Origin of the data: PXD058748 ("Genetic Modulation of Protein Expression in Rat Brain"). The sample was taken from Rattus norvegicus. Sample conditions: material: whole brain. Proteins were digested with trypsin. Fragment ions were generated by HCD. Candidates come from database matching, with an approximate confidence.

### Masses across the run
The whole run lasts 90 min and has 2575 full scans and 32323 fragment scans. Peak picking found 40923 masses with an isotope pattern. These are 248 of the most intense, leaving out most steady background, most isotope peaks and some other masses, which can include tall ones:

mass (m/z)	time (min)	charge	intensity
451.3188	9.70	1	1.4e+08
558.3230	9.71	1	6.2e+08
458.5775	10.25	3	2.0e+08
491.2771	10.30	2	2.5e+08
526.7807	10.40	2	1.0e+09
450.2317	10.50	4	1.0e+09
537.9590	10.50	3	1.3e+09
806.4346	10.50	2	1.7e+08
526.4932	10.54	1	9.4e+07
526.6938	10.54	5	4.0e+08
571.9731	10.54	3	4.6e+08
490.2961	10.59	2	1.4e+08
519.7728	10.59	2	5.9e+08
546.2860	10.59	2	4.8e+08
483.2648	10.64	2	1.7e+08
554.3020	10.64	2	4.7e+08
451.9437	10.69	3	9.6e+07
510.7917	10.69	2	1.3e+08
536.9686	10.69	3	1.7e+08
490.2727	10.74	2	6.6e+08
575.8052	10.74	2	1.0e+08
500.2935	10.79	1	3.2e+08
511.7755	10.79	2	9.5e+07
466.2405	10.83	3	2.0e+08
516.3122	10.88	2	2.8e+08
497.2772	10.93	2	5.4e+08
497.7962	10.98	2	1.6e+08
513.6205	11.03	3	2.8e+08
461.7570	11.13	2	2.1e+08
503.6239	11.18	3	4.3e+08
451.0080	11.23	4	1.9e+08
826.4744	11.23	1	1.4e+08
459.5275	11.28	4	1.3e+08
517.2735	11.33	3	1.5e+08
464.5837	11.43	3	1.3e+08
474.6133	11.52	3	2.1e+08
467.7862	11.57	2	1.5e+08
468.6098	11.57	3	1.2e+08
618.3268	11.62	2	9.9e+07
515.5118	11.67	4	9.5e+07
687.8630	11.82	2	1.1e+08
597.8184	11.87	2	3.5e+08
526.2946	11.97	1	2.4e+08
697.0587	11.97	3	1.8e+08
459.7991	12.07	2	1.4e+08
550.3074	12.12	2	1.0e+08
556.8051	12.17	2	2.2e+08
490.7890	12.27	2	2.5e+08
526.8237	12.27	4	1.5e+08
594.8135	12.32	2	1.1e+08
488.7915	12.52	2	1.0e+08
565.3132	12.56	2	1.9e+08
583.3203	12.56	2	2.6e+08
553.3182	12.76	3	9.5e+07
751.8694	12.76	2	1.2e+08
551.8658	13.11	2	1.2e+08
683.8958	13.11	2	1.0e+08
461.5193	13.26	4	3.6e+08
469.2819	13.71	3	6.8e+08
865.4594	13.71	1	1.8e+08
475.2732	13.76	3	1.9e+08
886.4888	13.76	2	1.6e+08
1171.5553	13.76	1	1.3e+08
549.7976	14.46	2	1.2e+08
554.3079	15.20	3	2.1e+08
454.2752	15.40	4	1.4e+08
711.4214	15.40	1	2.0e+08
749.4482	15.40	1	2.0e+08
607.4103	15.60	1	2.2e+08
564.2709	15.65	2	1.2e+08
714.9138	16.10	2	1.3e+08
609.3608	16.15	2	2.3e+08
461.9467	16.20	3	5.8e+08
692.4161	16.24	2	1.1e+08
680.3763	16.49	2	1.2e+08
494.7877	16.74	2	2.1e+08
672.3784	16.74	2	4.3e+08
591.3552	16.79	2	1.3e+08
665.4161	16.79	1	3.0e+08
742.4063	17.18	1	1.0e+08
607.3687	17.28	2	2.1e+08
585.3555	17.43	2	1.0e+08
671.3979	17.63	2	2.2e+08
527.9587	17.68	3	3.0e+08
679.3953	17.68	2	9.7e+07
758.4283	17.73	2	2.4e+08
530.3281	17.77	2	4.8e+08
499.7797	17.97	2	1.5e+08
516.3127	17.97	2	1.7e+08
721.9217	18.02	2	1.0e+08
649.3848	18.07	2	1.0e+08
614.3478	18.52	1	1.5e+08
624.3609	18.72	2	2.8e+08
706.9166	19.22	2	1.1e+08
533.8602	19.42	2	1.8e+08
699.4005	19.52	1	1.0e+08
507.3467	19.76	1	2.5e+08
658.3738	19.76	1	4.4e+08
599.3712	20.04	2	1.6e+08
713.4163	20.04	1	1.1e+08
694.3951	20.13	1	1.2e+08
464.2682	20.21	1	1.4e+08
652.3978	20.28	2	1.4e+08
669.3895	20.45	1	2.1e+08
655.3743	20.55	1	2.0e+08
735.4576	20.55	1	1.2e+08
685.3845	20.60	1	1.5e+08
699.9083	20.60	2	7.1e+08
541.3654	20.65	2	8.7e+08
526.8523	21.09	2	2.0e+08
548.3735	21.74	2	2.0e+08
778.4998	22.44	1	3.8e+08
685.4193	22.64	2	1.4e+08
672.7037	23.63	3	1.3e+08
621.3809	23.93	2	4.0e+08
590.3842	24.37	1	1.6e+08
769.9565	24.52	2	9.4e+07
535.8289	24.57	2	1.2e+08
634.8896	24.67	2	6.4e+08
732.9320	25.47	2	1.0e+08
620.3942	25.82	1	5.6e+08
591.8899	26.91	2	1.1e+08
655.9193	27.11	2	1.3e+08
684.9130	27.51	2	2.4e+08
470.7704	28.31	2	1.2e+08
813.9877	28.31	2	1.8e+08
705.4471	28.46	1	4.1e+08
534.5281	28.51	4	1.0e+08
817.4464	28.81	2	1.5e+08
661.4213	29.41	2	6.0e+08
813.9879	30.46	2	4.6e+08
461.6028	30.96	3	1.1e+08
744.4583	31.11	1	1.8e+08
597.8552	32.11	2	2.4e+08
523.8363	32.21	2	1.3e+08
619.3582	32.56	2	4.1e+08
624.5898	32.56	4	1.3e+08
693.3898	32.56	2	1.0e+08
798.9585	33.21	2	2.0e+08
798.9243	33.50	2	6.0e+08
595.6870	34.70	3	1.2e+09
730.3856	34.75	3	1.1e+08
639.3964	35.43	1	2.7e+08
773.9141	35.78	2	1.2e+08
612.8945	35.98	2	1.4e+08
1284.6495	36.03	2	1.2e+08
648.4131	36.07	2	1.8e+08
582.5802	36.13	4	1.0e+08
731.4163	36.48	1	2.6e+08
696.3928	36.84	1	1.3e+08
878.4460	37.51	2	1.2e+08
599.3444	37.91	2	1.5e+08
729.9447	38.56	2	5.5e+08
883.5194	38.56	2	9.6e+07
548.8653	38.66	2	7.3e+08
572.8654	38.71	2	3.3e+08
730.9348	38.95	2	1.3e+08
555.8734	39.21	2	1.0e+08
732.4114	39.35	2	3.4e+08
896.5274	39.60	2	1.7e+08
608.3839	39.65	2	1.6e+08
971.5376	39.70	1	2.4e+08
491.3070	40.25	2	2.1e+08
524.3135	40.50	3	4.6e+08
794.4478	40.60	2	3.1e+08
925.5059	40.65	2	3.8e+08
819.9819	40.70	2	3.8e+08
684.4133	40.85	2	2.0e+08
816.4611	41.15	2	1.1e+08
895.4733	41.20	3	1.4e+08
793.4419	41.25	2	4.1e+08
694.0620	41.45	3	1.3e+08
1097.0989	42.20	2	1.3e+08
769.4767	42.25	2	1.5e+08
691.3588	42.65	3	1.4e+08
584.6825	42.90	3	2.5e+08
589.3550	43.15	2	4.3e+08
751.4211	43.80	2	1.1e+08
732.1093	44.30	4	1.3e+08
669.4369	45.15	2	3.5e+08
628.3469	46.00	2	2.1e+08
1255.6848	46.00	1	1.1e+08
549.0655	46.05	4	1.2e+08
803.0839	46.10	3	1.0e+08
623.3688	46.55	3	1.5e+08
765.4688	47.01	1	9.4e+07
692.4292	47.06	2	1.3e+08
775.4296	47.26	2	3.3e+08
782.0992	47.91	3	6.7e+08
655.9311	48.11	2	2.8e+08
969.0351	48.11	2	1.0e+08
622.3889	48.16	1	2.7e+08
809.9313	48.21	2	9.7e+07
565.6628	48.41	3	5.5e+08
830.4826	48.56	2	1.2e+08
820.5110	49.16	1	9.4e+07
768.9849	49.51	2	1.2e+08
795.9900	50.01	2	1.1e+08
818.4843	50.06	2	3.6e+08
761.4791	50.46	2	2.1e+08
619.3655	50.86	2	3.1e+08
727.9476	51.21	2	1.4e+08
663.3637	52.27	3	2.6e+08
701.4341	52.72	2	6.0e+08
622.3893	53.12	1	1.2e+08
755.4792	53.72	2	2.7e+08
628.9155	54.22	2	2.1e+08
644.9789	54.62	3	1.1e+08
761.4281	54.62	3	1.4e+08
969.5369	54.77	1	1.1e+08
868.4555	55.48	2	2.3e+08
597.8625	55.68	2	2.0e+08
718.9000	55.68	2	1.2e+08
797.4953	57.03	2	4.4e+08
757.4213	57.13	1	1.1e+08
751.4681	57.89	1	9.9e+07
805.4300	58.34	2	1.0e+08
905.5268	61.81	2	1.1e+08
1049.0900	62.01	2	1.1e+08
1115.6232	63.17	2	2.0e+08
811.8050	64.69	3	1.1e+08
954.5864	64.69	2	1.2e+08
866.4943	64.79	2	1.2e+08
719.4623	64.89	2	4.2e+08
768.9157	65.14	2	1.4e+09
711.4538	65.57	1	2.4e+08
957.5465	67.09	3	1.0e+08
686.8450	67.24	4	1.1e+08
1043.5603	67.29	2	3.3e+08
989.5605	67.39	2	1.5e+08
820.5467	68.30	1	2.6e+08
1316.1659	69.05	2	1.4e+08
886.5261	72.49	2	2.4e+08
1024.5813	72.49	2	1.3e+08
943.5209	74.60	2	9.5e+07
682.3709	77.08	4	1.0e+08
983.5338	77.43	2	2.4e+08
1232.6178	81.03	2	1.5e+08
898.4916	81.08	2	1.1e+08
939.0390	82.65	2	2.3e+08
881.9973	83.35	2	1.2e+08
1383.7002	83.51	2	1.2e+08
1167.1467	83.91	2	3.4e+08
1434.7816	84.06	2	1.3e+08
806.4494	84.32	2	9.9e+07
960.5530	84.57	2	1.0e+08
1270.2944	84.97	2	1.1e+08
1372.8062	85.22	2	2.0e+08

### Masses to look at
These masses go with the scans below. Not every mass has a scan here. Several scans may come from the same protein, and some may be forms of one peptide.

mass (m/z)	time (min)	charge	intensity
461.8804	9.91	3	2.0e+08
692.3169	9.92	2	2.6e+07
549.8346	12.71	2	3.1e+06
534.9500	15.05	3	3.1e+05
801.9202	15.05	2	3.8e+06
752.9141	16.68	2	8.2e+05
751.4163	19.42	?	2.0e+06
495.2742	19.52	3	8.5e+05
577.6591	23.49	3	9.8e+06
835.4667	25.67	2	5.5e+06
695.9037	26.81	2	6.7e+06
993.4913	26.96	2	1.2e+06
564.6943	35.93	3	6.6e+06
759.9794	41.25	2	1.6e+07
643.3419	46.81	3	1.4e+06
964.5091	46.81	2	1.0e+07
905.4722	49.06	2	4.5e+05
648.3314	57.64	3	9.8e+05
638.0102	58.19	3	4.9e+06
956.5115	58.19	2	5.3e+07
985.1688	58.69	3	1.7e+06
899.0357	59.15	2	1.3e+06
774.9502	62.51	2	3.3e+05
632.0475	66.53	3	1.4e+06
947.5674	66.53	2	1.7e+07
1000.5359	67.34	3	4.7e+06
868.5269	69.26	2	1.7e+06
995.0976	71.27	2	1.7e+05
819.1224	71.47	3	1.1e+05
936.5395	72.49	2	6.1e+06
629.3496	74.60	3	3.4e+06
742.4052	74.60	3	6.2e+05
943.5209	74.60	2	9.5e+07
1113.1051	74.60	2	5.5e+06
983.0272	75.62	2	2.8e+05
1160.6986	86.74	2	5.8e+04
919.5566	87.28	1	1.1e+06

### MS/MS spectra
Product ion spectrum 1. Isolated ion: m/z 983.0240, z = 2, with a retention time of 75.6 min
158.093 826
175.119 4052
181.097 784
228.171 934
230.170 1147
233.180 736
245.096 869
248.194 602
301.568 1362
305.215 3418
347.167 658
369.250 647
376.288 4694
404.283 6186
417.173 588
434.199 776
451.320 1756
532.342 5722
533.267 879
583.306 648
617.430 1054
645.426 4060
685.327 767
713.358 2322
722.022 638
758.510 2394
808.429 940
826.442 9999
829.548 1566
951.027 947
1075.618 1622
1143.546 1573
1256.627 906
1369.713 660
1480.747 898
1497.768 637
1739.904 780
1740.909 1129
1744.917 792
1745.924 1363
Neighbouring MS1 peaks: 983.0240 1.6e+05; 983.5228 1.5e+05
Marked peaks: y1 +R at 175.119, y3 +GD at 347.167, y4 +S at 434.199, y5 +V at 533.267, b1 +(+304.21)-V at 404.283, b2 +Q at 532.342, b3 +L at 645.426, b4 +I at 758.510, b5 +A at 829.548, b7 +MD at 1075.618, y1-NH3 at 158.093, y4-NH3 at 417.173, y7-CH4SO at 713.358, y8-CH4SO at 826.442, y11-CH4SO at 1143.546, y12-CH4SO at 1256.627, y13-CH4SO at 1369.713, y14-CH4SO at 1497.768, a1 at 376.288, a3 at 617.430, precursor-CH4SO++ at 951.027, int(PM(+15.99)) at 245.096, intact tag at 305.215
Matches: {"(+304.21)-VQLIAMDLPM(+15.99)VSGDR": 0.95}

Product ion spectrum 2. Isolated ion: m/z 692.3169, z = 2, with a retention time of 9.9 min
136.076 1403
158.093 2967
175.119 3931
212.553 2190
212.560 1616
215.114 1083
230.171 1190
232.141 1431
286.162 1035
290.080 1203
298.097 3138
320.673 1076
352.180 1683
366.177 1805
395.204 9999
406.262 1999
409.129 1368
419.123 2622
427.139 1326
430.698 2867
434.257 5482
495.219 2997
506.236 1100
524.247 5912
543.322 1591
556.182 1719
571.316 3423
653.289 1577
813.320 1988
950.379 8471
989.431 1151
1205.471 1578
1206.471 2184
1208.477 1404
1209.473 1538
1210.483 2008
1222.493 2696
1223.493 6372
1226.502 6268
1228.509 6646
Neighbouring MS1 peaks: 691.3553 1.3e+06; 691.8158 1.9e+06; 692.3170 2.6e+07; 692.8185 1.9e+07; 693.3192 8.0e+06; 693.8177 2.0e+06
Marked peaks: y1 +R at 175.119, y2 +G at 232.141, y3 +Y at 395.204, y4 +E at 524.247, y5 +E at 653.289, y6 +C(+57.02) at 813.320, y7 +H at 950.379, b1 +(+304.21)-E at 434.257, b2 +H at 571.316, b4++ +C(+57.02)E at 430.698, b5 +E at 989.431, b5++ at 495.219, y1-NH3 at 158.093, y2-NH3 at 215.114, y4-H2O at 506.236, a1 at 406.262, a2 at 543.322, int(C(+57.02)E) at 290.080, int(HC(+57.02)) at 298.097, int(HC(+57.02)E-H2O) at 409.129, int(C(+57.02)EE) at 419.123, int(HC(+57.02)E) at 427.139, int(HC(+57.02)EE) at 556.182, imm(Y) at 136.076
Matches: {"(+304.21)-EHC(+57.02)EEYGR": 0.99}

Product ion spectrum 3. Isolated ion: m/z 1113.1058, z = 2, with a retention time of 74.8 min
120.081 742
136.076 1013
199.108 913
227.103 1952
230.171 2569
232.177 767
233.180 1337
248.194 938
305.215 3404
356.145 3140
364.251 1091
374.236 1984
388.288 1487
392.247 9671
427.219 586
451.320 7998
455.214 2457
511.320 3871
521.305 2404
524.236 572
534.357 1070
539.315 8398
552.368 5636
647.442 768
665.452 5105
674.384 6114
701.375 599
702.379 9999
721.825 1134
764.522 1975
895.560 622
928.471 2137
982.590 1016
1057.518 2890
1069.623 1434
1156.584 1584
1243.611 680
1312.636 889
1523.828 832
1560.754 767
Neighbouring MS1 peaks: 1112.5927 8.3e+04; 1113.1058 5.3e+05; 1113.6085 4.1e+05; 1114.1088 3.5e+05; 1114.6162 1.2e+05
Marked peaks: y1 +K(+304.21) at 451.320, y2 +T at 552.368, y3 +L at 665.452, y4 +V at 764.522, y5 +M at 895.560, y6 +S at 982.590, y7 +S at 1069.623, y11 at 1523.828, b1 +(+304.21)-S at 392.247, b2 +F at 539.315, b3 +Y at 702.379, b5 +PE at 928.471, b6 +E at 1057.518, b7 +V at 1156.584, b8 +S at 1243.611, b11 +SMV at 1560.754, y2-H2O at 534.357, y3-H2O at 647.442, b2-H2O at 521.305, b9-H2O at 1312.636, a1 at 364.251, a2 at 511.320, a3 at 674.384, int(PE-CO) at 199.108, int(PE) at 227.103, int(PEE) at 356.145, int(PEEV) at 455.214, imm(F) at 120.081, imm(Y) at 136.076, intact tag at 305.215
Matches: {"(+304.21)-SFYPEEVSSMVLTK(+304.21)": 0.99}

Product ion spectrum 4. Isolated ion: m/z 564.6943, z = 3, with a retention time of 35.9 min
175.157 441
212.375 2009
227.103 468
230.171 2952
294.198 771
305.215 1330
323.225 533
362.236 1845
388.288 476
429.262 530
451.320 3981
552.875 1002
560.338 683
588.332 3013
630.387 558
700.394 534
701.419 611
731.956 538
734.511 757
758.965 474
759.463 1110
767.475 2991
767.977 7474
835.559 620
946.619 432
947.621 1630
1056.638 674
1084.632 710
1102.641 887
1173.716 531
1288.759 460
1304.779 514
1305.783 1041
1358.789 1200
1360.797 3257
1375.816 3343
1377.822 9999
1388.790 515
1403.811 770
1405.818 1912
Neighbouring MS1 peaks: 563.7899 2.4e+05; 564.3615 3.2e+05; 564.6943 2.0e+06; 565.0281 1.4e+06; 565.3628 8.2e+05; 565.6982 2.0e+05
Marked peaks: y1 +K(+304.21) at 451.320, y4 +GLI at 734.511, y5 +T at 835.559, y7++ +IR at 552.875, b1 +(+304.21)-G at 362.236, b3 +PE at 588.332, b4 +I at 701.419, b5++ +R at 429.262, a3 at 560.338, intact tag at 305.215
Matches: {"(+304.21)-GPEIRTGLIK(+304.21)": 0.99}

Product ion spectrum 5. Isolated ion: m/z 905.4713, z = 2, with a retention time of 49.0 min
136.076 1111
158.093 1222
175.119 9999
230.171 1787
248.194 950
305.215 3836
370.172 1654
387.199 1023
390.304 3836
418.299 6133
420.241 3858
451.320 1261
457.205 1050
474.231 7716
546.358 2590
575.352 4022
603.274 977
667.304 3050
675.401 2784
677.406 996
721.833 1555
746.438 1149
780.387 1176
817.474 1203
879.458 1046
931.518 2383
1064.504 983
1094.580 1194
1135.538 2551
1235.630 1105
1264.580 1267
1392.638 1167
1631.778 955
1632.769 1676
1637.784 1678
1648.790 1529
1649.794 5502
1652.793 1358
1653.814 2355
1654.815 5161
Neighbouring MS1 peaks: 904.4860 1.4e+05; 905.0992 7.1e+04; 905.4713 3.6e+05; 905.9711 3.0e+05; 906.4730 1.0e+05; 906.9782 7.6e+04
Marked peaks: y1 +R at 175.119, y3 +PD at 387.199, y4 +S at 474.231, y5 +E at 603.274, y9 at 1064.504, y10 +A at 1135.538, y11 +E at 1264.580, y12 +Q at 1392.638, b1 +(+304.21)-L at 418.299, b2 +Q at 546.358, b3 +E at 675.401, b4 +A at 746.438, b5 +A at 817.474, b6 +N at 931.518, b7 +Y at 1094.580, y1-NH3 at 158.093, y3-NH3 at 370.172, y4-NH3 at 457.205, a1 at 390.304, imm(Y) at 136.076, intact tag at 305.215
Matches: {"(+304.21)-LQEAANYIESPDR": 0.99}

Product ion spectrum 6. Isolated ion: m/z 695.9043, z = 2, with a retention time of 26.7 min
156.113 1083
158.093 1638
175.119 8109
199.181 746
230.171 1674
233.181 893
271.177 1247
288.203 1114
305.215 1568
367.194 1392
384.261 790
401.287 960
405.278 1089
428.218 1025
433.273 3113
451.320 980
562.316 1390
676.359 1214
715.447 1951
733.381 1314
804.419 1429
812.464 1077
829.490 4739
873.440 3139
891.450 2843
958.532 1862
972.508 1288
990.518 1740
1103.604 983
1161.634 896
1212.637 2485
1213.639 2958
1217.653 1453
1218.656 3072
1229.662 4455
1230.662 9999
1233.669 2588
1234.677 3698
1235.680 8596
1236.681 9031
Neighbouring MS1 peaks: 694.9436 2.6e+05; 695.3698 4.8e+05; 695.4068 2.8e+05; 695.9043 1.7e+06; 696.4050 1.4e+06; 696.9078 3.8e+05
Marked peaks: y1 +R at 175.119, y2 +L at 288.203, y3 +I at 401.287, y7 at 715.447, y8 +N at 829.490, y9 +E at 958.532, b1 +(+304.21)-Q at 433.273, b2 +E at 562.316, b3 +N at 676.359, b4 +G at 733.381, b5 +A at 804.419, b6 +S at 891.450, b7 +V at 990.518, b8 +I at 1103.604, y1-NH3 at 158.093, y2-NH3 at 271.177, y3-NH3 at 384.261, y8-NH3 at 812.464, b6-H2O at 873.440, b7-H2O at 972.508, a1 at 405.278, intact tag at 305.215
Matches: {"(+304.21)-QENGASVILR": 0.99}

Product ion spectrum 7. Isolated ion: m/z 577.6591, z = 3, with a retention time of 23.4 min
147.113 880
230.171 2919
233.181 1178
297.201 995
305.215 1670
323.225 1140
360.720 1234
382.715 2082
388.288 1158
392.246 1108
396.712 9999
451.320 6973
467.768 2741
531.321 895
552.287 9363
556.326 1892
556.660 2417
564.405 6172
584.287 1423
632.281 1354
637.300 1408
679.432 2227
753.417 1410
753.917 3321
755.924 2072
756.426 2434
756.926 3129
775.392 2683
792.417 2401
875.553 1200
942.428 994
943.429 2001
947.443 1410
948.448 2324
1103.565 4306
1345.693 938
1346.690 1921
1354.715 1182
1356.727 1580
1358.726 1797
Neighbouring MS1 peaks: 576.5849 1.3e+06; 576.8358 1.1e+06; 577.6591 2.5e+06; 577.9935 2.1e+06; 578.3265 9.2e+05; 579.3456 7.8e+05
Marked peaks: y1 +K(+304.21) at 451.320, y2 +I at 564.405, y3 +D at 679.432, b1 +(+304.21)-S at 392.246, b4 +RED at 792.417, b4++ at 396.712, b7++ +M(+15.99)ID at 584.287, y5-CH4SO at 875.553, b2-NH3 at 531.321, b4-NH3 at 775.392, b7-CH4SO at 1103.565, precursor-CH4SO+++ at 556.326, intact tag at 305.215, precursor-CH4SO+++ iso1 at 556.660
Matches: {"(+304.21)-SREDM(+15.99)IDIK(+304.21)": 0.99}

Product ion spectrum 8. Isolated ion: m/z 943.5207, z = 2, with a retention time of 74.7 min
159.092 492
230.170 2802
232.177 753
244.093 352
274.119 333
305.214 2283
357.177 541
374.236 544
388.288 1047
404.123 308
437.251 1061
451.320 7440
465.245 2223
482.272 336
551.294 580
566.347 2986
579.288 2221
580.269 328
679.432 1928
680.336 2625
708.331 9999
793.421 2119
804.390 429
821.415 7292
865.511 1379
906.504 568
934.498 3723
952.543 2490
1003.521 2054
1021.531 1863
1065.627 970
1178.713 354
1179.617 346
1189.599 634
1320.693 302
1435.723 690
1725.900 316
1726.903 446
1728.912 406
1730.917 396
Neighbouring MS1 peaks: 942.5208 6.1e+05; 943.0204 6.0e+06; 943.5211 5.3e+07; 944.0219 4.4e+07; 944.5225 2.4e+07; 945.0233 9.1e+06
Marked peaks: y1 +K(+304.21) at 451.320, y2 +D at 566.347, y3 +L at 679.432, y4 +W at 865.511, y5 +S at 952.543, y6 +I at 1065.627, y7 +I at 1178.713, b1 +(+304.21)-C(+57.02) at 465.245, b2 +N at 579.288, b3 +E at 708.331, b4 +I at 821.415, b5 +I at 934.498, b6 +S at 1021.531, b8 +WL at 1320.693, b9 +D at 1435.723, b4-NH3 at 804.390, b6-H2O at 1003.521, b7-H2O at 1189.599, a1 at 437.251, a2 at 551.294, a3 at 680.336, a4 at 793.421, a5 at 906.504, int(NE) at 244.093, int(SW) at 274.119, int(NEI) at 357.177, imm(W) at 159.092, intact tag at 305.214
Matches: {"(+304.21)-C(+57.02)NEIISWLDK(+304.21)": 0.99}

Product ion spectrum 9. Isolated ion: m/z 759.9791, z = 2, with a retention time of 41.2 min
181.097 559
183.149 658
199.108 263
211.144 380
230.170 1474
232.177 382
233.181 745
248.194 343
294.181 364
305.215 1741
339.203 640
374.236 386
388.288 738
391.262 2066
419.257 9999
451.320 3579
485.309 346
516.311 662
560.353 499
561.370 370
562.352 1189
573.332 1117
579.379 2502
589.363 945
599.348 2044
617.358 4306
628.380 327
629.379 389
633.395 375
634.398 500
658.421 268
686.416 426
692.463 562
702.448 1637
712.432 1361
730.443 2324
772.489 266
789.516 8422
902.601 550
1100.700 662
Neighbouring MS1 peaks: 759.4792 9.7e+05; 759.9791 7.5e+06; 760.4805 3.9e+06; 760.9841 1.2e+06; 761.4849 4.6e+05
Marked peaks: y1 +K(+304.21) at 451.320, y2 +Q at 579.379, y3 +I at 692.463, y4 +P at 789.516, y5 +I at 902.601, y7 +PT at 1100.700, b1 +(+304.21)-N at 419.257, b2 +P at 516.311, b3 +T at 617.358, b4 +I at 730.443, y2-H2O at 561.370, y2-NH3 at 562.352, y4-NH3 at 772.489, b3-H2O at 599.348, b4-H2O at 712.432, a1 at 391.262, a3 at 589.363, a4 at 702.448, int(PT-H2O) at 181.097, int(IP-CO) at 183.149, int(PT) at 199.108, int(IP) at 211.144, int(PIQ) at 339.203, intact tag at 305.215
Matches: {"(+304.21)-NPTIPIQK(+304.21)": 0.99}

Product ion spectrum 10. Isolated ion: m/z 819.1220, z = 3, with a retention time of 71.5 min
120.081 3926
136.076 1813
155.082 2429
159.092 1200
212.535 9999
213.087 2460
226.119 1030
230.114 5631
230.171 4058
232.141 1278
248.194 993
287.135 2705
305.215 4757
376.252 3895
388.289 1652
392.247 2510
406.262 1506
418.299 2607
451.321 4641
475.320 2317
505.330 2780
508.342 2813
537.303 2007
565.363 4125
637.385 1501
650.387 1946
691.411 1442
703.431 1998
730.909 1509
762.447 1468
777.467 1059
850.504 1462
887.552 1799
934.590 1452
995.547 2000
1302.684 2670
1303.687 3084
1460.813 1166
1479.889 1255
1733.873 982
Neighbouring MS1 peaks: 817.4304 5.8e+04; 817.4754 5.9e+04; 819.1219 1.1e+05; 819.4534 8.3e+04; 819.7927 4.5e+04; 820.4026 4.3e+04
Marked peaks: y1 +K(+304.21) at 451.321, y2 +G at 508.342, y3 +G at 565.363, y7 at 995.547, b1 +(+304.21)-T at 406.262, b2 +M at 537.303, b3 +I at 650.387, b5 +IS at 850.504, b10 at 1460.813, b10++ at 730.909, imm(F) at 120.081, intact tag at 305.215
Matches: {"(+304.21)-TMIISPERLDPFADGGK(+304.21)": 0.99}

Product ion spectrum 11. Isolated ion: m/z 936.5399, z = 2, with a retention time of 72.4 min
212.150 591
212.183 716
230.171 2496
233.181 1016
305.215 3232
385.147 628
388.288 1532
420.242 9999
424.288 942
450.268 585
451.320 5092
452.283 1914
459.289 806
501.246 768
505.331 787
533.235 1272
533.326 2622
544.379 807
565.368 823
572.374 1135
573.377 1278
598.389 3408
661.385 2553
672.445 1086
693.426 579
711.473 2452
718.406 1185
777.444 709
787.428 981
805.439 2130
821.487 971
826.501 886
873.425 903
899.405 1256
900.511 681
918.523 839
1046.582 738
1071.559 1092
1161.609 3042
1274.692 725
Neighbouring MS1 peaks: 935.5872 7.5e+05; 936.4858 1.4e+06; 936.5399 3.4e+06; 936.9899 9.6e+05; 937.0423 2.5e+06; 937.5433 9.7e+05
Marked peaks: y1 +K(+304.21) at 451.320, y2 +F at 598.389, y3 +I at 711.473, y4 +D at 826.501, b1 +(+304.21)-D at 420.242, b2 +I at 533.326, b3 +Q at 661.385, b4 +G at 718.406, b5 +S at 805.439, b6 +L at 918.523, b7 +Q at 1046.582, b8 +D at 1161.609, b9 +I at 1274.692, b5-H2O at 787.428, b6-H2O at 900.511, a2 at 505.331, a5 at 777.444, intact tag at 305.215
Matches: {"(+304.21)-DIQGSLQDIFK(+304.21)": 0.99}

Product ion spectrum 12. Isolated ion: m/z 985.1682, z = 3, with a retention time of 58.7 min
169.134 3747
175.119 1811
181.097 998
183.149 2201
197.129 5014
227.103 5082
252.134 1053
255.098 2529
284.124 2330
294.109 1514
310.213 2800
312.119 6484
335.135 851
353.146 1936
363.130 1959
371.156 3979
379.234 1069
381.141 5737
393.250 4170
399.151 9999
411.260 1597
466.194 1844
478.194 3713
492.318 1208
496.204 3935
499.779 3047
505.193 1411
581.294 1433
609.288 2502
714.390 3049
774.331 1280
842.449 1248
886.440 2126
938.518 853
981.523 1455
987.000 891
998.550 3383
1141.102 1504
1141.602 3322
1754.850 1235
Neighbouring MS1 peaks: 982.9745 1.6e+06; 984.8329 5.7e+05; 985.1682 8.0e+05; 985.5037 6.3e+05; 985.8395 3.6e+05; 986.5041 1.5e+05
Marked peaks: y1 +R at 175.119, y8 at 714.390, y10 +QR at 998.550, y10++ at 499.779, y17++ at 886.440, y22++ at 1141.102, y10-NH3 at 981.523, y17-NH3 at 1754.850, b2-CH4SO at 255.098, b3-CH4SO at 312.119, b4-CH4SO at 399.151, b5-CH4SO at 496.204, b6-CH4SO at 609.288, y22++ iso1 at 1141.602
Matches: {"(+42.01)-M(+15.99)EGSPIPVLTVPTAPYEDQRPTGGGGLR": 0.60}

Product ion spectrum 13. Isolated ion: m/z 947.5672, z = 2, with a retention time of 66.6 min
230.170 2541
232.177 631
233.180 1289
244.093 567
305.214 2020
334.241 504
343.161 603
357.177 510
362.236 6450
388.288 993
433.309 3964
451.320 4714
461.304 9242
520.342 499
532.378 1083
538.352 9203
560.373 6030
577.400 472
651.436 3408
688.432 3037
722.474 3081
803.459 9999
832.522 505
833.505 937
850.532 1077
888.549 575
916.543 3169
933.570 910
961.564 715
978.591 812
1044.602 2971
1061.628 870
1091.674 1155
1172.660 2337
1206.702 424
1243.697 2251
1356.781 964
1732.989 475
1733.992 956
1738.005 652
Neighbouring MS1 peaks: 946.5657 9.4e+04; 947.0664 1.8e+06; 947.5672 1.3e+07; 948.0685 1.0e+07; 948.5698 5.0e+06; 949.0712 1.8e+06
Marked peaks: y1 +K(+304.21) at 451.320, y2 +S at 538.352, y3 +I at 651.436, y4 +A at 722.474, y5 +Q at 850.532, y6 +Q at 978.591, y7 +L at 1091.674, y8 +D at 1206.702, b1 +(+304.21)-G at 362.236, b2 +V at 461.304, b3 +V at 560.373, b4 +Q at 688.432, b5 +D at 803.459, b6 +L at 916.543, b7 +Q at 1044.602, b8 +Q at 1172.660, b9 +A at 1243.697, b10 +I at 1356.781, y2-H2O at 520.342, y5-H2O at 832.522, y5-NH3 at 833.505, y6-NH3 at 961.564, a1 at 334.241, a2 at 433.309, a3 at 532.378, a6 at 888.549, int(QD) at 244.093, int(VQD) at 343.161, int(QDL) at 357.177, intact tag at 305.214
Matches: {"(+304.21)-GVVQDLQQAISK(+304.21)": 0.99}

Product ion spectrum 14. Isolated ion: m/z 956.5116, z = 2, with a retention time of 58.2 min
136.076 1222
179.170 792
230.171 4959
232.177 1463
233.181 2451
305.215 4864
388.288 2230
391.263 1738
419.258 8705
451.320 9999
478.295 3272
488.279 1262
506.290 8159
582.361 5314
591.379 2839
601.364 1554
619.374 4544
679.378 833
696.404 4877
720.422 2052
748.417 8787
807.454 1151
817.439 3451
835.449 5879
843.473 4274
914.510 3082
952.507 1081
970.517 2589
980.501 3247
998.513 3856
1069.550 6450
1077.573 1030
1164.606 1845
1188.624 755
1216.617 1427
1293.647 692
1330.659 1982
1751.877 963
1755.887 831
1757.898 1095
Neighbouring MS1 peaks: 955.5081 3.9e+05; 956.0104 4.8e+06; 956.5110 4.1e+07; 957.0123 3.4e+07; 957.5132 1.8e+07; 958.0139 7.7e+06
Marked peaks: y1 +K(+304.21) at 451.320, y2 +M at 582.361, y3 +N at 696.404, y4 +F at 843.473, y5 +A at 914.510, y6 +Y at 1077.573, y7 +S at 1164.606, y8 +E at 1293.647, b1 +(+304.21)-N at 419.258, b2 +S at 506.290, b3 +L at 619.374, b4 +E at 748.417, b5 +S at 835.449, b6 +Y at 998.513, b7 +A at 1069.550, b8 +F at 1216.617, b9 +N at 1330.659, y3-NH3 at 679.378, b2-H2O at 488.279, b3-H2O at 601.364, b5-H2O at 817.439, b6-H2O at 980.501, a1 at 391.263, a2 at 478.295, a3 at 591.379, a4 at 720.422, a5 at 807.454, a6 at 970.517, a8 at 1188.624, imm(Y) at 136.076, intact tag at 305.215
Matches: {"(+304.21)-NSLESYAFNMK(+304.21)": 0.99}

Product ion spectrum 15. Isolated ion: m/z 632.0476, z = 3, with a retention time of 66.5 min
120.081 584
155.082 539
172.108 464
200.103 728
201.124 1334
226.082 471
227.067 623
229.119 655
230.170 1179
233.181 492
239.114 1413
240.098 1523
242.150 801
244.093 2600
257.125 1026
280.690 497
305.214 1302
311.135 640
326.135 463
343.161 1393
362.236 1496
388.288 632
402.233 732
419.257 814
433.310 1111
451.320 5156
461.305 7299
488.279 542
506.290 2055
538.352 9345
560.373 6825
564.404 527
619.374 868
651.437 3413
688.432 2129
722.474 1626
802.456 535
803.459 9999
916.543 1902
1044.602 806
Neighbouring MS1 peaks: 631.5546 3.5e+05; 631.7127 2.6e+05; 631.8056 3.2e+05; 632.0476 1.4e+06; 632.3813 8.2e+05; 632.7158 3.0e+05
The same neutral mass as scan 13, in a different charge state and at about the same time. Shared peaks include that scan's b4, b5, b6, b7, y1, y2, y3 and y4.
Marked peaks: y1 +K(+304.21) at 451.320, y2 +S at 538.352, y3 +I at 651.437, y4 +A at 722.474, b1 +(+304.21)-G at 362.236, b2 +V at 461.305, b3 +V at 560.373, b4 +Q at 688.432, b5 +D at 803.459, b6 +L at 916.543, b7 +Q at 1044.602, a2 at 433.310, int(QA-CO) at 172.108, int(QA) at 200.103, int(IS) at 201.124, int(DL) at 229.119, int(LQ) at 242.150, int(QD) at 244.093, int(QQ) at 257.125, int(VQD) at 343.161, intact tag at 305.214
Matches: {"(+304.21)-GVVQDLQQAISK(+304.21)": 0.99}

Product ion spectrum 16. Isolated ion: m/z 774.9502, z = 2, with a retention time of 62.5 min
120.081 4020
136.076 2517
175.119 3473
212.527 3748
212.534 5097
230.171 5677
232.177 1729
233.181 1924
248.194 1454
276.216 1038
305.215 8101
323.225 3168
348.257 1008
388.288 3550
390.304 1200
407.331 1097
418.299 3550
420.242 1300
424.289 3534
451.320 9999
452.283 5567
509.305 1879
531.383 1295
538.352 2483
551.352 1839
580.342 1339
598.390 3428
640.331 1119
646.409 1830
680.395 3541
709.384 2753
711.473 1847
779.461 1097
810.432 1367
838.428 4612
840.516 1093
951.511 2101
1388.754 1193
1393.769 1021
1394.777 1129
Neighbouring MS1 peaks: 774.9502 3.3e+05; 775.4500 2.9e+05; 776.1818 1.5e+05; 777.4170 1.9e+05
Marked peaks: y1 +K(+304.21) at 451.320, y2 +F at 598.390, y3 +L at 711.473, y4 +E at 840.516, b1 +(+304.21)-F at 452.283, b2 +G at 509.305, b3 +A at 580.342, b4 +E at 709.384, b5 +E at 838.428, b6 +L at 951.511, a1 at 424.289, a5 at 810.432, imm(F) at 120.081, intact tag at 305.215
Matches: {"(+304.21)-FGAEELFK(+304.21)": 0.99}

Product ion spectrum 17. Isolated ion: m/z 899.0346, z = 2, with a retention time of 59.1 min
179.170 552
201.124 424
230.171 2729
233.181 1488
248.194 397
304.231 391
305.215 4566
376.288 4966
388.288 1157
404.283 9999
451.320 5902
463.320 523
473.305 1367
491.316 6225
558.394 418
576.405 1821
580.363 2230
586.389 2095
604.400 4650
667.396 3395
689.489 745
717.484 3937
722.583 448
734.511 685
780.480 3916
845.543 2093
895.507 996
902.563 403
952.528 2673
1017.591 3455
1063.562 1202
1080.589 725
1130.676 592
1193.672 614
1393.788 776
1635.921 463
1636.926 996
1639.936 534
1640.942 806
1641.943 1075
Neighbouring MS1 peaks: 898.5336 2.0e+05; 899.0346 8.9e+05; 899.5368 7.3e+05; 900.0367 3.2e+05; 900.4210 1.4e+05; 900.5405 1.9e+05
Marked peaks: y1 +K(+304.21) at 451.320, y2 +E at 580.363, y3 +S at 667.396, y4 +L at 780.480, y5 +D at 895.507, y6 +G at 952.528, y7 +Q at 1080.589, y8 +L at 1193.672, y10 +SL at 1393.788, b1 +(+304.21)-V at 404.283, b2 +S at 491.316, b3 +L at 604.400, b4 +L at 717.484, b5 +Q at 845.543, b6 +G at 902.563, b7 +D at 1017.591, b8 +L at 1130.676, y7-NH3 at 1063.562, b2-H2O at 473.305, b3-H2O at 586.389, a1 at 376.288, a2 at 463.320, a3 at 576.405, a4 at 689.489, int(SL) at 201.124, intact tag at 305.215
Matches: {"(+304.21)-VSLLQGDLSEK(+304.21)": 0.99}

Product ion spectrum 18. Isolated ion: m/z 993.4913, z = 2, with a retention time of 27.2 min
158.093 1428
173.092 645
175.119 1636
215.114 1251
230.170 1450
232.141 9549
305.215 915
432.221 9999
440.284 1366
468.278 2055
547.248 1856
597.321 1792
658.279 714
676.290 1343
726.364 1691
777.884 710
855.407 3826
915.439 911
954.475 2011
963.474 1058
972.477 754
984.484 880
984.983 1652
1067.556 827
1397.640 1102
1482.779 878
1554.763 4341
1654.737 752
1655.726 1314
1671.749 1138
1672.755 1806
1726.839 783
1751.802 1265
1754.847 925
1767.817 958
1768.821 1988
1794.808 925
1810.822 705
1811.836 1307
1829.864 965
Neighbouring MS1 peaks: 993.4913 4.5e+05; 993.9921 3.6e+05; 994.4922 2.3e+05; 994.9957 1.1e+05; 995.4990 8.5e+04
Marked peaks: y1 +R at 175.119, y2 +G at 232.141, y4 +AE at 432.221, y5 +D at 547.248, y6 +E at 676.290, b1 +(+304.21)-Y at 468.278, b2 +E at 597.321, b3 +E at 726.364, b4 +E at 855.407, b5 +V at 954.475, b6 +L at 1067.556, b10 at 1554.763, b10++ at 777.884, b12 +AE at 1754.847, y1-NH3 at 158.093, y2-NH3 at 215.114, y6-H2O at 658.279, a1 at 440.284, a12 at 1726.839, precursor-H2O++ at 984.484, precursor-NH3++ at 984.983, intact tag at 305.215
Matches: {"(+304.21)-YEEEVLSREDAEGR": 0.99}

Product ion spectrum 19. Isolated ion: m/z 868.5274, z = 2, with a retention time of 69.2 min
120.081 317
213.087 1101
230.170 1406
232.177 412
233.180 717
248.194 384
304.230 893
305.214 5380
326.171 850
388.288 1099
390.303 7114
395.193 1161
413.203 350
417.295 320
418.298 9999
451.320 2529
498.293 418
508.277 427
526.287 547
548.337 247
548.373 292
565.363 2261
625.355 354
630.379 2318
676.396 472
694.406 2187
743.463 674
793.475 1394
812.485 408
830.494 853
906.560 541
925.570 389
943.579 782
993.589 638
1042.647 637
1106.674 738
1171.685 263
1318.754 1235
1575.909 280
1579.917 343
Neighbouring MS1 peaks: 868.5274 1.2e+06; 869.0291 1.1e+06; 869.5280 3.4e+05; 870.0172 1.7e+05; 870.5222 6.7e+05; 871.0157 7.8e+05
Marked peaks: y1 +K(+304.21) at 451.320, y2 +N at 565.363, y3 +E at 694.406, y4 +V at 793.475, y5 +L at 906.560, y6 +S at 993.589, y7 +L at 1106.674, y9 +PD at 1318.754, b1 +(+304.21)-L at 418.298, b3 +PD at 630.379, b4 +L at 743.463, b5 +S at 830.494, b6 +L at 943.579, b7 +V at 1042.647, b8 +E at 1171.685, y2-NH3 at 548.337, y3-H2O at 676.396, b5-H2O at 812.485, b6-H2O at 925.570, a1 at 390.303, int(PD) at 213.087, int(PDL) at 326.171, int(PDLS) at 413.203, int(PDLSL) at 526.287, int(PDLSLV) at 625.355, intact tag at 305.214
Matches: {"(+304.21)-LPDLSLVENK(+304.21)": 0.99}

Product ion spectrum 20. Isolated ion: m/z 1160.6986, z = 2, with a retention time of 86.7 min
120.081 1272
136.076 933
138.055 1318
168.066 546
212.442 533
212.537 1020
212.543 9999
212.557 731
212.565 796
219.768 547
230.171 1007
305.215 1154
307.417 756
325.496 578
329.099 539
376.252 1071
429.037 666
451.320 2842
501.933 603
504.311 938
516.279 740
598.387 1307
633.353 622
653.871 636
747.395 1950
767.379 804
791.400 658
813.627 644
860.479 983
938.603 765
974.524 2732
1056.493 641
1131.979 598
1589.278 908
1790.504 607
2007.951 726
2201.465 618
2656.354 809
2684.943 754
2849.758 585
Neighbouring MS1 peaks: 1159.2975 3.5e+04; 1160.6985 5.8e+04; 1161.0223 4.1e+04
Marked peaks: y1 +K(+304.21) at 451.320, y2 +F at 598.387, y5 +LNL at 938.603, b1 +(+304.21)-A at 376.252, b2 +Q at 504.311, b3 +E at 633.353, b4 +N at 747.395, b5 +L at 860.479, b6 +N at 974.524, imm(F) at 120.081, intact tag at 305.215
Matches: {"(+304.21)-AQENLNPLVVLNLFK(+304.21)": 0.99}

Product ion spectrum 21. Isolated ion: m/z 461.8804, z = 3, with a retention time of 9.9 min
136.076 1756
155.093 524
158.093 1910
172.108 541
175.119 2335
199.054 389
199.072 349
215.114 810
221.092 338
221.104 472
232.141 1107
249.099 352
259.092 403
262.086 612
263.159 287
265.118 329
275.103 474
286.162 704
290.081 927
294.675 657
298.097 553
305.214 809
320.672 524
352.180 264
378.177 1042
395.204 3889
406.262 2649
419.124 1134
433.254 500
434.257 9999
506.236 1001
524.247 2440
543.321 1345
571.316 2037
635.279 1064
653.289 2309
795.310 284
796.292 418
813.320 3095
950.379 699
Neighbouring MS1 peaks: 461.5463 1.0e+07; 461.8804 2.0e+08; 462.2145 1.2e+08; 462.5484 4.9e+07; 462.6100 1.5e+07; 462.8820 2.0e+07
Same neutral mass as scan 2, at another charge and at about the same time. The peaks in common include scan 2's b2, y1, y2, y3, y4, y5, y6 and y7.
Marked peaks: y1 +R at 175.119, y2 +G at 232.141, y3 +Y at 395.204, y4 +E at 524.247, y5 +E at 653.289, y6 +C(+57.02) at 813.320, y7 +H at 950.379, b1 +(+304.21)-E at 434.257, b2 +H at 571.316, b2++ at 286.162, y1-NH3 at 158.093, y2-NH3 at 215.114, y3-NH3 at 378.177, y4-H2O at 506.236, y5-H2O at 635.279, y6-H2O at 795.310, y6-NH3 at 796.292, a1 at 406.262, a2 at 543.321, int(YG) at 221.092, int(EE) at 259.092, int(C(+57.02)E-CO) at 262.086, int(C(+57.02)E) at 290.081, int(HC(+57.02)) at 298.097, int(C(+57.02)EE) at 419.124, imm(Y) at 136.076, intact tag at 305.214
Matches: {"(+304.21)-EHC(+57.02)EEYGR": 0.99}

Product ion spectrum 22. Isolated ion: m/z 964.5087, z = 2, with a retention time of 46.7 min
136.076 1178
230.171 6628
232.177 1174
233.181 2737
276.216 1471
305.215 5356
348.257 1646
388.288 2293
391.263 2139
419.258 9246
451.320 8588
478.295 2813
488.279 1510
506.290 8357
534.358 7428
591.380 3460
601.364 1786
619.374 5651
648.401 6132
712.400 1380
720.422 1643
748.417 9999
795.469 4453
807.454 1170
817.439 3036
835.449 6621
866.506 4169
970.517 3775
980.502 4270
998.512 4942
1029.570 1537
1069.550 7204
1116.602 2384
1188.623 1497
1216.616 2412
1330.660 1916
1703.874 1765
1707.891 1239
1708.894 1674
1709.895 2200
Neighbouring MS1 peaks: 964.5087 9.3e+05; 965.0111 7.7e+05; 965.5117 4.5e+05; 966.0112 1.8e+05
Compared with scan 14, this peptide measures about 15.99 Da heavier. Recurring here: that scan's b3, b4, b5, b6, b7, b8, b9 and y1. Shifted by that mass: that scan's y3 to 712.400.
Marked peaks: y1 +K(+304.21) at 451.320, y3 +NM(+15.99) at 712.400, b1 +(+304.21)-N at 419.258, b2 +S at 506.290, b3 +L at 619.374, b4 +E at 748.417, b5 +S at 835.449, b6 +Y at 998.512, b7 +A at 1069.550, b8 +F at 1216.616, b9 +N at 1330.660, y2-CH4SO at 534.358, y3-CH4SO at 648.401, y4-CH4SO at 795.469, y5-CH4SO at 866.506, y6-CH4SO at 1029.570, y7-CH4SO at 1116.602, b2-H2O at 488.279, b3-H2O at 601.364, b5-H2O at 817.439, b6-H2O at 980.502, a1 at 391.263, a2 at 478.295, a3 at 591.380, a4 at 720.422, a5 at 807.454, a6 at 970.517, a8 at 1188.623, imm(Y) at 136.076, intact tag at 305.215
Matches: {"(+304.21)-NSLESYAFNM(+15.99)K(+304.21)": 0.99}

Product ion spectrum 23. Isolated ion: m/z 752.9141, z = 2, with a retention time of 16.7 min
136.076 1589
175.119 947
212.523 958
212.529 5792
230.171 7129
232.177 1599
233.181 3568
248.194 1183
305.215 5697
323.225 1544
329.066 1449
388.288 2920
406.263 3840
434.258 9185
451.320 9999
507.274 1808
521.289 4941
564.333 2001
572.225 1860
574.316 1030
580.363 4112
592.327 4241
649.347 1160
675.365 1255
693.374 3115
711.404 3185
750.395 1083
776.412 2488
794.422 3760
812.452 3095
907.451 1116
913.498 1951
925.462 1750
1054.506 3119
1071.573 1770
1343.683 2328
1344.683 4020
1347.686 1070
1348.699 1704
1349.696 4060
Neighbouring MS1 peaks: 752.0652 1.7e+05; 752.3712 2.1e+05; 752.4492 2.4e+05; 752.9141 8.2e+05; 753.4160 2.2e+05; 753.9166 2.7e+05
Marked peaks: y1 +K(+304.21) at 451.320, y2 +E at 580.363, y3 +M at 711.404, y4 +T at 812.452, y5 +T at 913.498, y7 +SA at 1071.573, b1 +(+304.21)-E at 434.258, b2 +S at 521.289, b3 +A at 592.327, b4 +T at 693.374, b5 +T at 794.422, b6 +M at 925.462, b7 +E at 1054.506, b3-H2O at 574.316, b4-H2O at 675.365, b5-H2O at 776.412, b6-H2O at 907.451, a1 at 406.263, a3 at 564.333, intact tag at 305.215
Matches: {"(+304.21)-ESATTMEK(+304.21)": 0.99}

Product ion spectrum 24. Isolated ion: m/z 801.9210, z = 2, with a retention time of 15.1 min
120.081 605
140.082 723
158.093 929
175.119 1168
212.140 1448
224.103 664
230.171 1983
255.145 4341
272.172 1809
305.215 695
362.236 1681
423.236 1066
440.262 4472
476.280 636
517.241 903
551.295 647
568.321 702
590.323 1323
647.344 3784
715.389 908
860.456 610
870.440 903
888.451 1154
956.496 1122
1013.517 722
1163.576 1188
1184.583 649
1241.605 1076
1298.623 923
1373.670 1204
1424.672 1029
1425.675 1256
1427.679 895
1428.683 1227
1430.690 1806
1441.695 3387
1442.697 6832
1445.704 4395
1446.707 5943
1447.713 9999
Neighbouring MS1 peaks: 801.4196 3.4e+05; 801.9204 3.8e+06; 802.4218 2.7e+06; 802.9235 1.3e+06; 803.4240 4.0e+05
Marked peaks: y1 +R at 175.119, y2 +P at 272.172, y4 +PA at 440.262, y5 +Q at 568.321, y6 +F at 715.389, y9 +PGS at 956.496, y10 +G at 1013.517, y13 +GGG at 1184.583, y14 +G at 1241.605, b1 +(+304.21)-G at 362.236, b3 +GG at 476.280, b5 +GG at 590.323, b6 +G at 647.344, b9 +PGS at 888.451, b11 +FQ at 1163.576, y1-NH3 at 158.093, y2-NH3 at 255.145, y4-NH3 at 423.236, y5-NH3 at 551.295, b9-H2O at 870.440, a9 at 860.456, int(PGSFQ) at 517.241, imm(F) at 120.081, intact tag at 305.215
Matches: {"(+304.21)-GGGGGGPGSFQPAPR": 0.99}

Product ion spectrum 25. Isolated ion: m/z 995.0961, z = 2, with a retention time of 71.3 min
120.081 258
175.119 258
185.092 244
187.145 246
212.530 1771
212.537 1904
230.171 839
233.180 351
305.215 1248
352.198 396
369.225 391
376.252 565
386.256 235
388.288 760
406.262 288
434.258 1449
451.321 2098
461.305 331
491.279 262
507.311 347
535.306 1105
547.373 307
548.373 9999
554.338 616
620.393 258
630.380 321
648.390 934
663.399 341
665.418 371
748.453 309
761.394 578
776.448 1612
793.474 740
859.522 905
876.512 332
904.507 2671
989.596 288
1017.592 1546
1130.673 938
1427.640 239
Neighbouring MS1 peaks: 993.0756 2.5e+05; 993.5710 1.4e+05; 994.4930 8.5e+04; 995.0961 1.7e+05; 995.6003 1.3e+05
Marked peaks: y1 +K(+304.21) at 451.321, y2 +P at 548.373, y3 +D at 663.399, y5 +PV at 859.522, b1 +(+304.21)-E at 434.258, b2 +T at 535.306, b3 +L at 648.390, b4 +Q at 776.448, b5 +Q at 904.507, b6 +L at 1017.592, b7 +L at 1130.673, b3-H2O at 630.380, a1 at 406.262, a2 at 507.311, a3 at 620.393, a4 at 748.453, a5 at 876.512, a6 at 989.596, intact tag at 305.215
Matches: {"(+304.21)-ETLQQLLPVDPK(+304.21)": 0.99}

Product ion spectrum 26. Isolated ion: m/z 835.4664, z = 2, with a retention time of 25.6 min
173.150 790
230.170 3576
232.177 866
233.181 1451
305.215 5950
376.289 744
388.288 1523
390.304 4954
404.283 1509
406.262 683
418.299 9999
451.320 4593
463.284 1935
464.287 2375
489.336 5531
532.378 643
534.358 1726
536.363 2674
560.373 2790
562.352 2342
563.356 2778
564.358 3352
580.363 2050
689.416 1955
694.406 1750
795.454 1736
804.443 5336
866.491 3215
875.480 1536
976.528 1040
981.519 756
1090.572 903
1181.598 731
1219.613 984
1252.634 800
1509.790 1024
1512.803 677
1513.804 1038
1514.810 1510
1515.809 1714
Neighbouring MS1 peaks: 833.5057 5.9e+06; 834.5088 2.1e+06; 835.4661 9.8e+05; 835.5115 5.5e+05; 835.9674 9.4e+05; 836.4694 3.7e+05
Marked peaks: y1 +K(+304.21) at 451.320, y2 +E at 580.363, y3 +N at 694.406, y4 +T at 795.454, y5 +A at 866.491, y6 +D at 981.519, y8 +AE at 1181.598, y9 +A at 1252.634, b1 +(+304.21)-L at 418.299, b2 +A at 489.336, b3 +A at 560.373, b4 +E at 689.416, b5 +D at 804.443, b6 +A at 875.480, b7 +T at 976.528, b8 +N at 1090.572, b9 +E at 1219.613, y2-H2O at 562.352, a1 at 390.304, a3 at 532.378, intact tag at 305.215
Matches: {"(+304.21)-LAAEDATNEK(+304.21)": 0.99}

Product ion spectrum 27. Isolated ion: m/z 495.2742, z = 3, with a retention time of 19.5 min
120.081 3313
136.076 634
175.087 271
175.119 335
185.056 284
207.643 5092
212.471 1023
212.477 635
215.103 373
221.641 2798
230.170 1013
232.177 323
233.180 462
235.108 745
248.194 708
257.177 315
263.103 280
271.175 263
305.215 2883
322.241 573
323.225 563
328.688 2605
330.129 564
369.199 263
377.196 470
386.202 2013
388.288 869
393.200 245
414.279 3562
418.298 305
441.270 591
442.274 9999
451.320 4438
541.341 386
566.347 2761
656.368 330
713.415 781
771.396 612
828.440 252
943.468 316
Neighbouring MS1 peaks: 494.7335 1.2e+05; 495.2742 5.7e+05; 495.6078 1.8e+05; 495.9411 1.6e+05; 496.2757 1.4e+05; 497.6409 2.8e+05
Marked peaks: y1 +K(+304.21) at 451.320, y2 +D at 566.347, y3 +F at 713.415, y4 +D at 828.440, y5 +D at 943.468, b1 +(+304.21)-H at 442.274, b1++ at 221.641, b2 +V at 541.341, b2++ at 271.175, b3 +D at 656.368, b3++ at 328.688, b4 +D at 771.396, b4++ at 386.202, b4-H2O++ at 377.196, a1 at 414.279, int(VD) at 215.103, int(DF-CO) at 235.108, int(DF) at 263.103, int(VDD) at 330.129, imm(F) at 120.081, intact tag at 305.215
Matches: {"(+304.21)-HVDDFDK(+304.21)": 0.99}

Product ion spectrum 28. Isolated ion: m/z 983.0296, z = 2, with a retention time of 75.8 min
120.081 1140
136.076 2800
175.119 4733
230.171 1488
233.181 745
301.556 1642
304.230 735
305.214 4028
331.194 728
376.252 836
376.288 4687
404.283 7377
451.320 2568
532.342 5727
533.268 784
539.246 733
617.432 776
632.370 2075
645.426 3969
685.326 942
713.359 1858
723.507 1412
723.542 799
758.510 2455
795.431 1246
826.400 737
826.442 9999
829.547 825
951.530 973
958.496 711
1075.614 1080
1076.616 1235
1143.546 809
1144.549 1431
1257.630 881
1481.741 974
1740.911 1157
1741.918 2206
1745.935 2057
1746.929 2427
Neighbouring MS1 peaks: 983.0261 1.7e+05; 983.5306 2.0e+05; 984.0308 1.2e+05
The same precursor as scan 1 and at about the same time. Recurring here: that scan's b1, b2, b3, b4, b5, b7, y1 and y5.
Marked peaks: y1 +R at 175.119, y5 at 533.268, b1 +(+304.21)-V at 404.283, b2 +Q at 532.342, b3 +L at 645.426, b4 +I at 758.510, b5 +A at 829.547, b7 +MD at 1075.614, y7-CH4SO at 713.359, y8-CH4SO at 826.442, y11-CH4SO at 1143.546, a1 at 376.288, a3 at 617.432, intact tag at 305.214, b7 iso1 at 1076.616
Matches: {"(+304.21)-VQLIAMDLPM(+15.99)VSGDR": 0.90, "(+304.21)-VQLIAM(+15.99)DLPMVSGDR": 0.10}
The doubt is over which residue is modified.

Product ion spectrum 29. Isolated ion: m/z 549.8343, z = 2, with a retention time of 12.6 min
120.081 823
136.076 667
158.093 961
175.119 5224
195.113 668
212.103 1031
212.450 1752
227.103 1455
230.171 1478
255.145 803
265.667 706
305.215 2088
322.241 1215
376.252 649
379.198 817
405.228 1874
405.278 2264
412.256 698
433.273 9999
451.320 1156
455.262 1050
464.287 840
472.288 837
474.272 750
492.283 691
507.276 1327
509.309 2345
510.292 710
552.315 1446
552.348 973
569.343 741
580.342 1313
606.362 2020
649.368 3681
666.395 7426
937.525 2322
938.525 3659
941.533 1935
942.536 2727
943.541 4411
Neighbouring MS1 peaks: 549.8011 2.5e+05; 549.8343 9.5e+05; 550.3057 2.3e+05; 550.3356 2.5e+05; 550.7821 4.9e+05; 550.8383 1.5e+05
Marked peaks: y1 +R at 175.119, y4 +PSI at 472.288, y5 +P at 569.343, y6 +P at 666.395, b1 +(+304.21)-Q at 433.273, y1-NH3 at 158.093, y4-NH3 at 455.262, y5-NH3 at 552.315, y6-NH3 at 649.368, a1 at 405.278, int(PP) at 195.113, int(PPPS) at 379.198, int(PPPSI) at 492.283, intact tag at 305.215
Matches: {"(+304.21)-QPPPSIR": 0.95}

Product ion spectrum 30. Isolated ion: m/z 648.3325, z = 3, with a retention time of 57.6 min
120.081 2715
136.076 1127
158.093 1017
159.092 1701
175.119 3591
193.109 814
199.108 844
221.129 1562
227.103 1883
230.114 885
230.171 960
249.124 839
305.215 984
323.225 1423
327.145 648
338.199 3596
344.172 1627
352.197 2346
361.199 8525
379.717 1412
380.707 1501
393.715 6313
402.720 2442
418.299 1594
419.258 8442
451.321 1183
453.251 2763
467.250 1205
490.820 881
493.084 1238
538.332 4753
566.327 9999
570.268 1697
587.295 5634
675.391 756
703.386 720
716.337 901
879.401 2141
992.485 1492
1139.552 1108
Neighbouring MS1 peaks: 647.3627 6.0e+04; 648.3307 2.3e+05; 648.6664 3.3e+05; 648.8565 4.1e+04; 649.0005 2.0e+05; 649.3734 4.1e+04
Marked peaks: y1 +R at 175.119, y2 +W at 361.199, y4 +PE at 587.295, y5 +E at 716.337, y6 +Y at 879.401, y7 +L at 992.485, y8 +F at 1139.552, b1 +(+304.21)-N at 419.258, b2 +F at 566.327, b3 +H at 703.386, b3++ at 352.197, b4++ +T at 402.720, y1-NH3 at 158.093, y2-NH3 at 344.172, y4-NH3 at 570.268, b4-H2O++ at 393.715, b5-H2O++ at 467.250, a2 at 538.332, a3 at 675.391, int(EP-CO) at 199.108, int(TF-CO) at 221.129, int(EP) at 227.103, int(TF) at 249.124, imm(F) at 120.081, imm(Y) at 136.076, imm(W) at 159.092, intact tag at 305.215
Matches: {"(+304.21)-NFHTFLYEPEWR": 0.99}

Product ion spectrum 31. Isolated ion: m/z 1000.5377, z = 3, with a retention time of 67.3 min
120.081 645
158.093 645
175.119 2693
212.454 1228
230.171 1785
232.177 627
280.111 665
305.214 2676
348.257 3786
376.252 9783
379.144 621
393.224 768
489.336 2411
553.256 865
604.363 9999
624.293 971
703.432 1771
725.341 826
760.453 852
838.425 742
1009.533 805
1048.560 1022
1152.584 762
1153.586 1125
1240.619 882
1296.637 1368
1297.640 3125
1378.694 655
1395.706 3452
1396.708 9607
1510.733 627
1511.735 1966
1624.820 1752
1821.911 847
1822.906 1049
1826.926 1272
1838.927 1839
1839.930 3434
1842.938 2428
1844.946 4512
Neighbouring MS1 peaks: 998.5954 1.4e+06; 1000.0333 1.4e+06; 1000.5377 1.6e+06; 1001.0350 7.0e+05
Marked peaks: b1 +(+304.21)-A at 376.252, b2 +L at 489.336, b3 +D at 604.363, b4 +V at 703.432, b5 +G at 760.453, b9 at 1048.560, a1 at 348.257, int(AC(+57.02)F) at 379.144, imm(F) at 120.081, intact tag at 305.214
Matches: {"(+304.21)-ALDVGSGSGILTAC(+57.02)FARMVGHSGK(+304.21)": 0.90}

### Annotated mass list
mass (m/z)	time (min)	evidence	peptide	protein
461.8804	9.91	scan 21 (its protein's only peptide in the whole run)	(+304.21)-EHC(+57.02)EEYGR	Rtcb (rests on one peptide)
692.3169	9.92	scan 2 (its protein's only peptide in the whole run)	(+304.21)-EHC(+57.02)EEYGR	Rtcb (rests on one peptide)
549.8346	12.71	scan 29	(+304.21)-QPPPSIR	Prrc2c
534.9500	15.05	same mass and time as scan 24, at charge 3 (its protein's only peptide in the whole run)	(+304.21)-GGGGGGPGSFQPAPR	Purine rich element binding protein B (A0A8I5ZNK4) (rests on one peptide)
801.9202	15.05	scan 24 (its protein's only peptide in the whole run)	(+304.21)-GGGGGGPGSFQPAPR	Purine rich element binding protein B (A0A8I5ZNK4) (rests on one peptide)
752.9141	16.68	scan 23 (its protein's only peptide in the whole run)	(+304.21)-ESATTMEK(+304.21)	Heatr5b (rests on one peptide)
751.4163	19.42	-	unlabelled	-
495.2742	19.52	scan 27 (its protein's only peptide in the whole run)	(+304.21)-HVDDFDK(+304.21)	Ccdc141 (rests on one peptide)
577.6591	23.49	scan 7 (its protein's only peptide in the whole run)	(+304.21)-SREDM(+15.99)IDIK(+304.21)	Rab6a (rests on one peptide)
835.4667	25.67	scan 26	(+304.21)-LAAEDATNEK(+304.21)	Nefl
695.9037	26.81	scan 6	(+304.21)-QENGASVILR	Eef1d
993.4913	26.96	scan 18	(+304.21)-YEEEVLSREDAEGR	Nefl
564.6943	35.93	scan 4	(+304.21)-GPEIRTGLIK(+304.21)	Pkm
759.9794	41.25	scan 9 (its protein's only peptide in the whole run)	(+304.21)-NPTIPIQK(+304.21)	Nmt2 (rests on one peptide)
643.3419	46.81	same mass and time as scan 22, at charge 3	(+304.21)-NSLESYAFNM(+15.99)K(+304.21)	Hspa8
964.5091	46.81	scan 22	(+304.21)-NSLESYAFNM(+15.99)K(+304.21)	Hspa8
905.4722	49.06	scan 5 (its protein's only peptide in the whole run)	(+304.21)-LQEAANYIESPDR	Nav1 (rests on one peptide)
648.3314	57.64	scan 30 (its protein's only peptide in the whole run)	(+304.21)-NFHTFLYEPEWR	Fdft1 (rests on one peptide)
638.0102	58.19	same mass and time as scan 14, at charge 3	(+304.21)-NSLESYAFNMK(+304.21)	Hspa8
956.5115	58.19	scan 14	(+304.21)-NSLESYAFNMK(+304.21)	Hspa8
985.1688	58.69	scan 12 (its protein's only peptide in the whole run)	(+42.01)-M(+15.99)EGSPIPVLTVPTAPYEDQRPTGGGGLR (uncertain)	Pgm5, if the peptide is right (rests on one peptide)
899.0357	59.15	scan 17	(+304.21)-VSLLQGDLSEK(+304.21)	Erc1
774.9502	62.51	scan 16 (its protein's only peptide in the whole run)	(+304.21)-FGAEELFK(+304.21)	Chd1 (rests on one peptide)
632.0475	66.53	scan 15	(+304.21)-GVVQDLQQAISK(+304.21)	Eef1d
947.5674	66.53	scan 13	(+304.21)-GVVQDLQQAISK(+304.21)	Eef1d
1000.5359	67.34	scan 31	(+304.21)-ALDVGSGSGILTAC(+57.02)FARMVGHSGK(+304.21)	Pcmt1
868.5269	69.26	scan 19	(+304.21)-LPDLSLVENK(+304.21)	Prrc2c
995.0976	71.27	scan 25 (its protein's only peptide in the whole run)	(+304.21)-ETLQQLLPVDPK(+304.21)	Ttgn1 (rests on one peptide)
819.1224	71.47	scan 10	(+304.21)-TMIISPERLDPFADGGK(+304.21)	Sf3b1
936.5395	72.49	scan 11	(+304.21)-DIQGSLQDIFK(+304.21)	Cdh13
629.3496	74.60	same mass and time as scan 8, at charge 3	(+304.21)-C(+57.02)NEIISWLDK(+304.21)	Hspa8
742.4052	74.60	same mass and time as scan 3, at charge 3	(+304.21)-SFYPEEVSSMVLTK(+304.21)	Hspa8
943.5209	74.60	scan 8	(+304.21)-C(+57.02)NEIISWLDK(+304.21)	Hspa8
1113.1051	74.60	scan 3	(+304.21)-SFYPEEVSSMVLTK(+304.21)	Hspa8
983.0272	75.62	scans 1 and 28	(+304.21)-VQLIAMDLPM(+15.99)VSGDR	Scn2a (or a close relative)
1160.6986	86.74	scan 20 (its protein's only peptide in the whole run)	(+304.21)-AQENLNPLVVLNLFK(+304.21)	Polr3a (rests on one peptide)
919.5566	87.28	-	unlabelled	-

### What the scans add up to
- Scans 3, 8, 14 and 22: 3 peptides of Heat shock cognate 71 kDa protein (Hspa8, P63018). These scans cover residues 113-126, 540-550 and 574-583 of its 646 residues.
- Scans 6, 13 and 15: 2 peptides of Elongation factor 1-delta (Eef1d, Q68FR9). These scans cover residues 39-48 and 96-107 of its 281 residues.
- Scans 18 and 26: 2 peptides of Neurofilament light polypeptide (Nefl, P19527). These scans cover residues 148-157 and 178-191 of its 542 residues.
- Scans 19 and 29: 2 peptides of Proline-rich coiled-coil 2C (Prrc2c, A0ABK0LXS5). These scans cover residues 1917-1923 and 2065-2074 of its 2864 residues.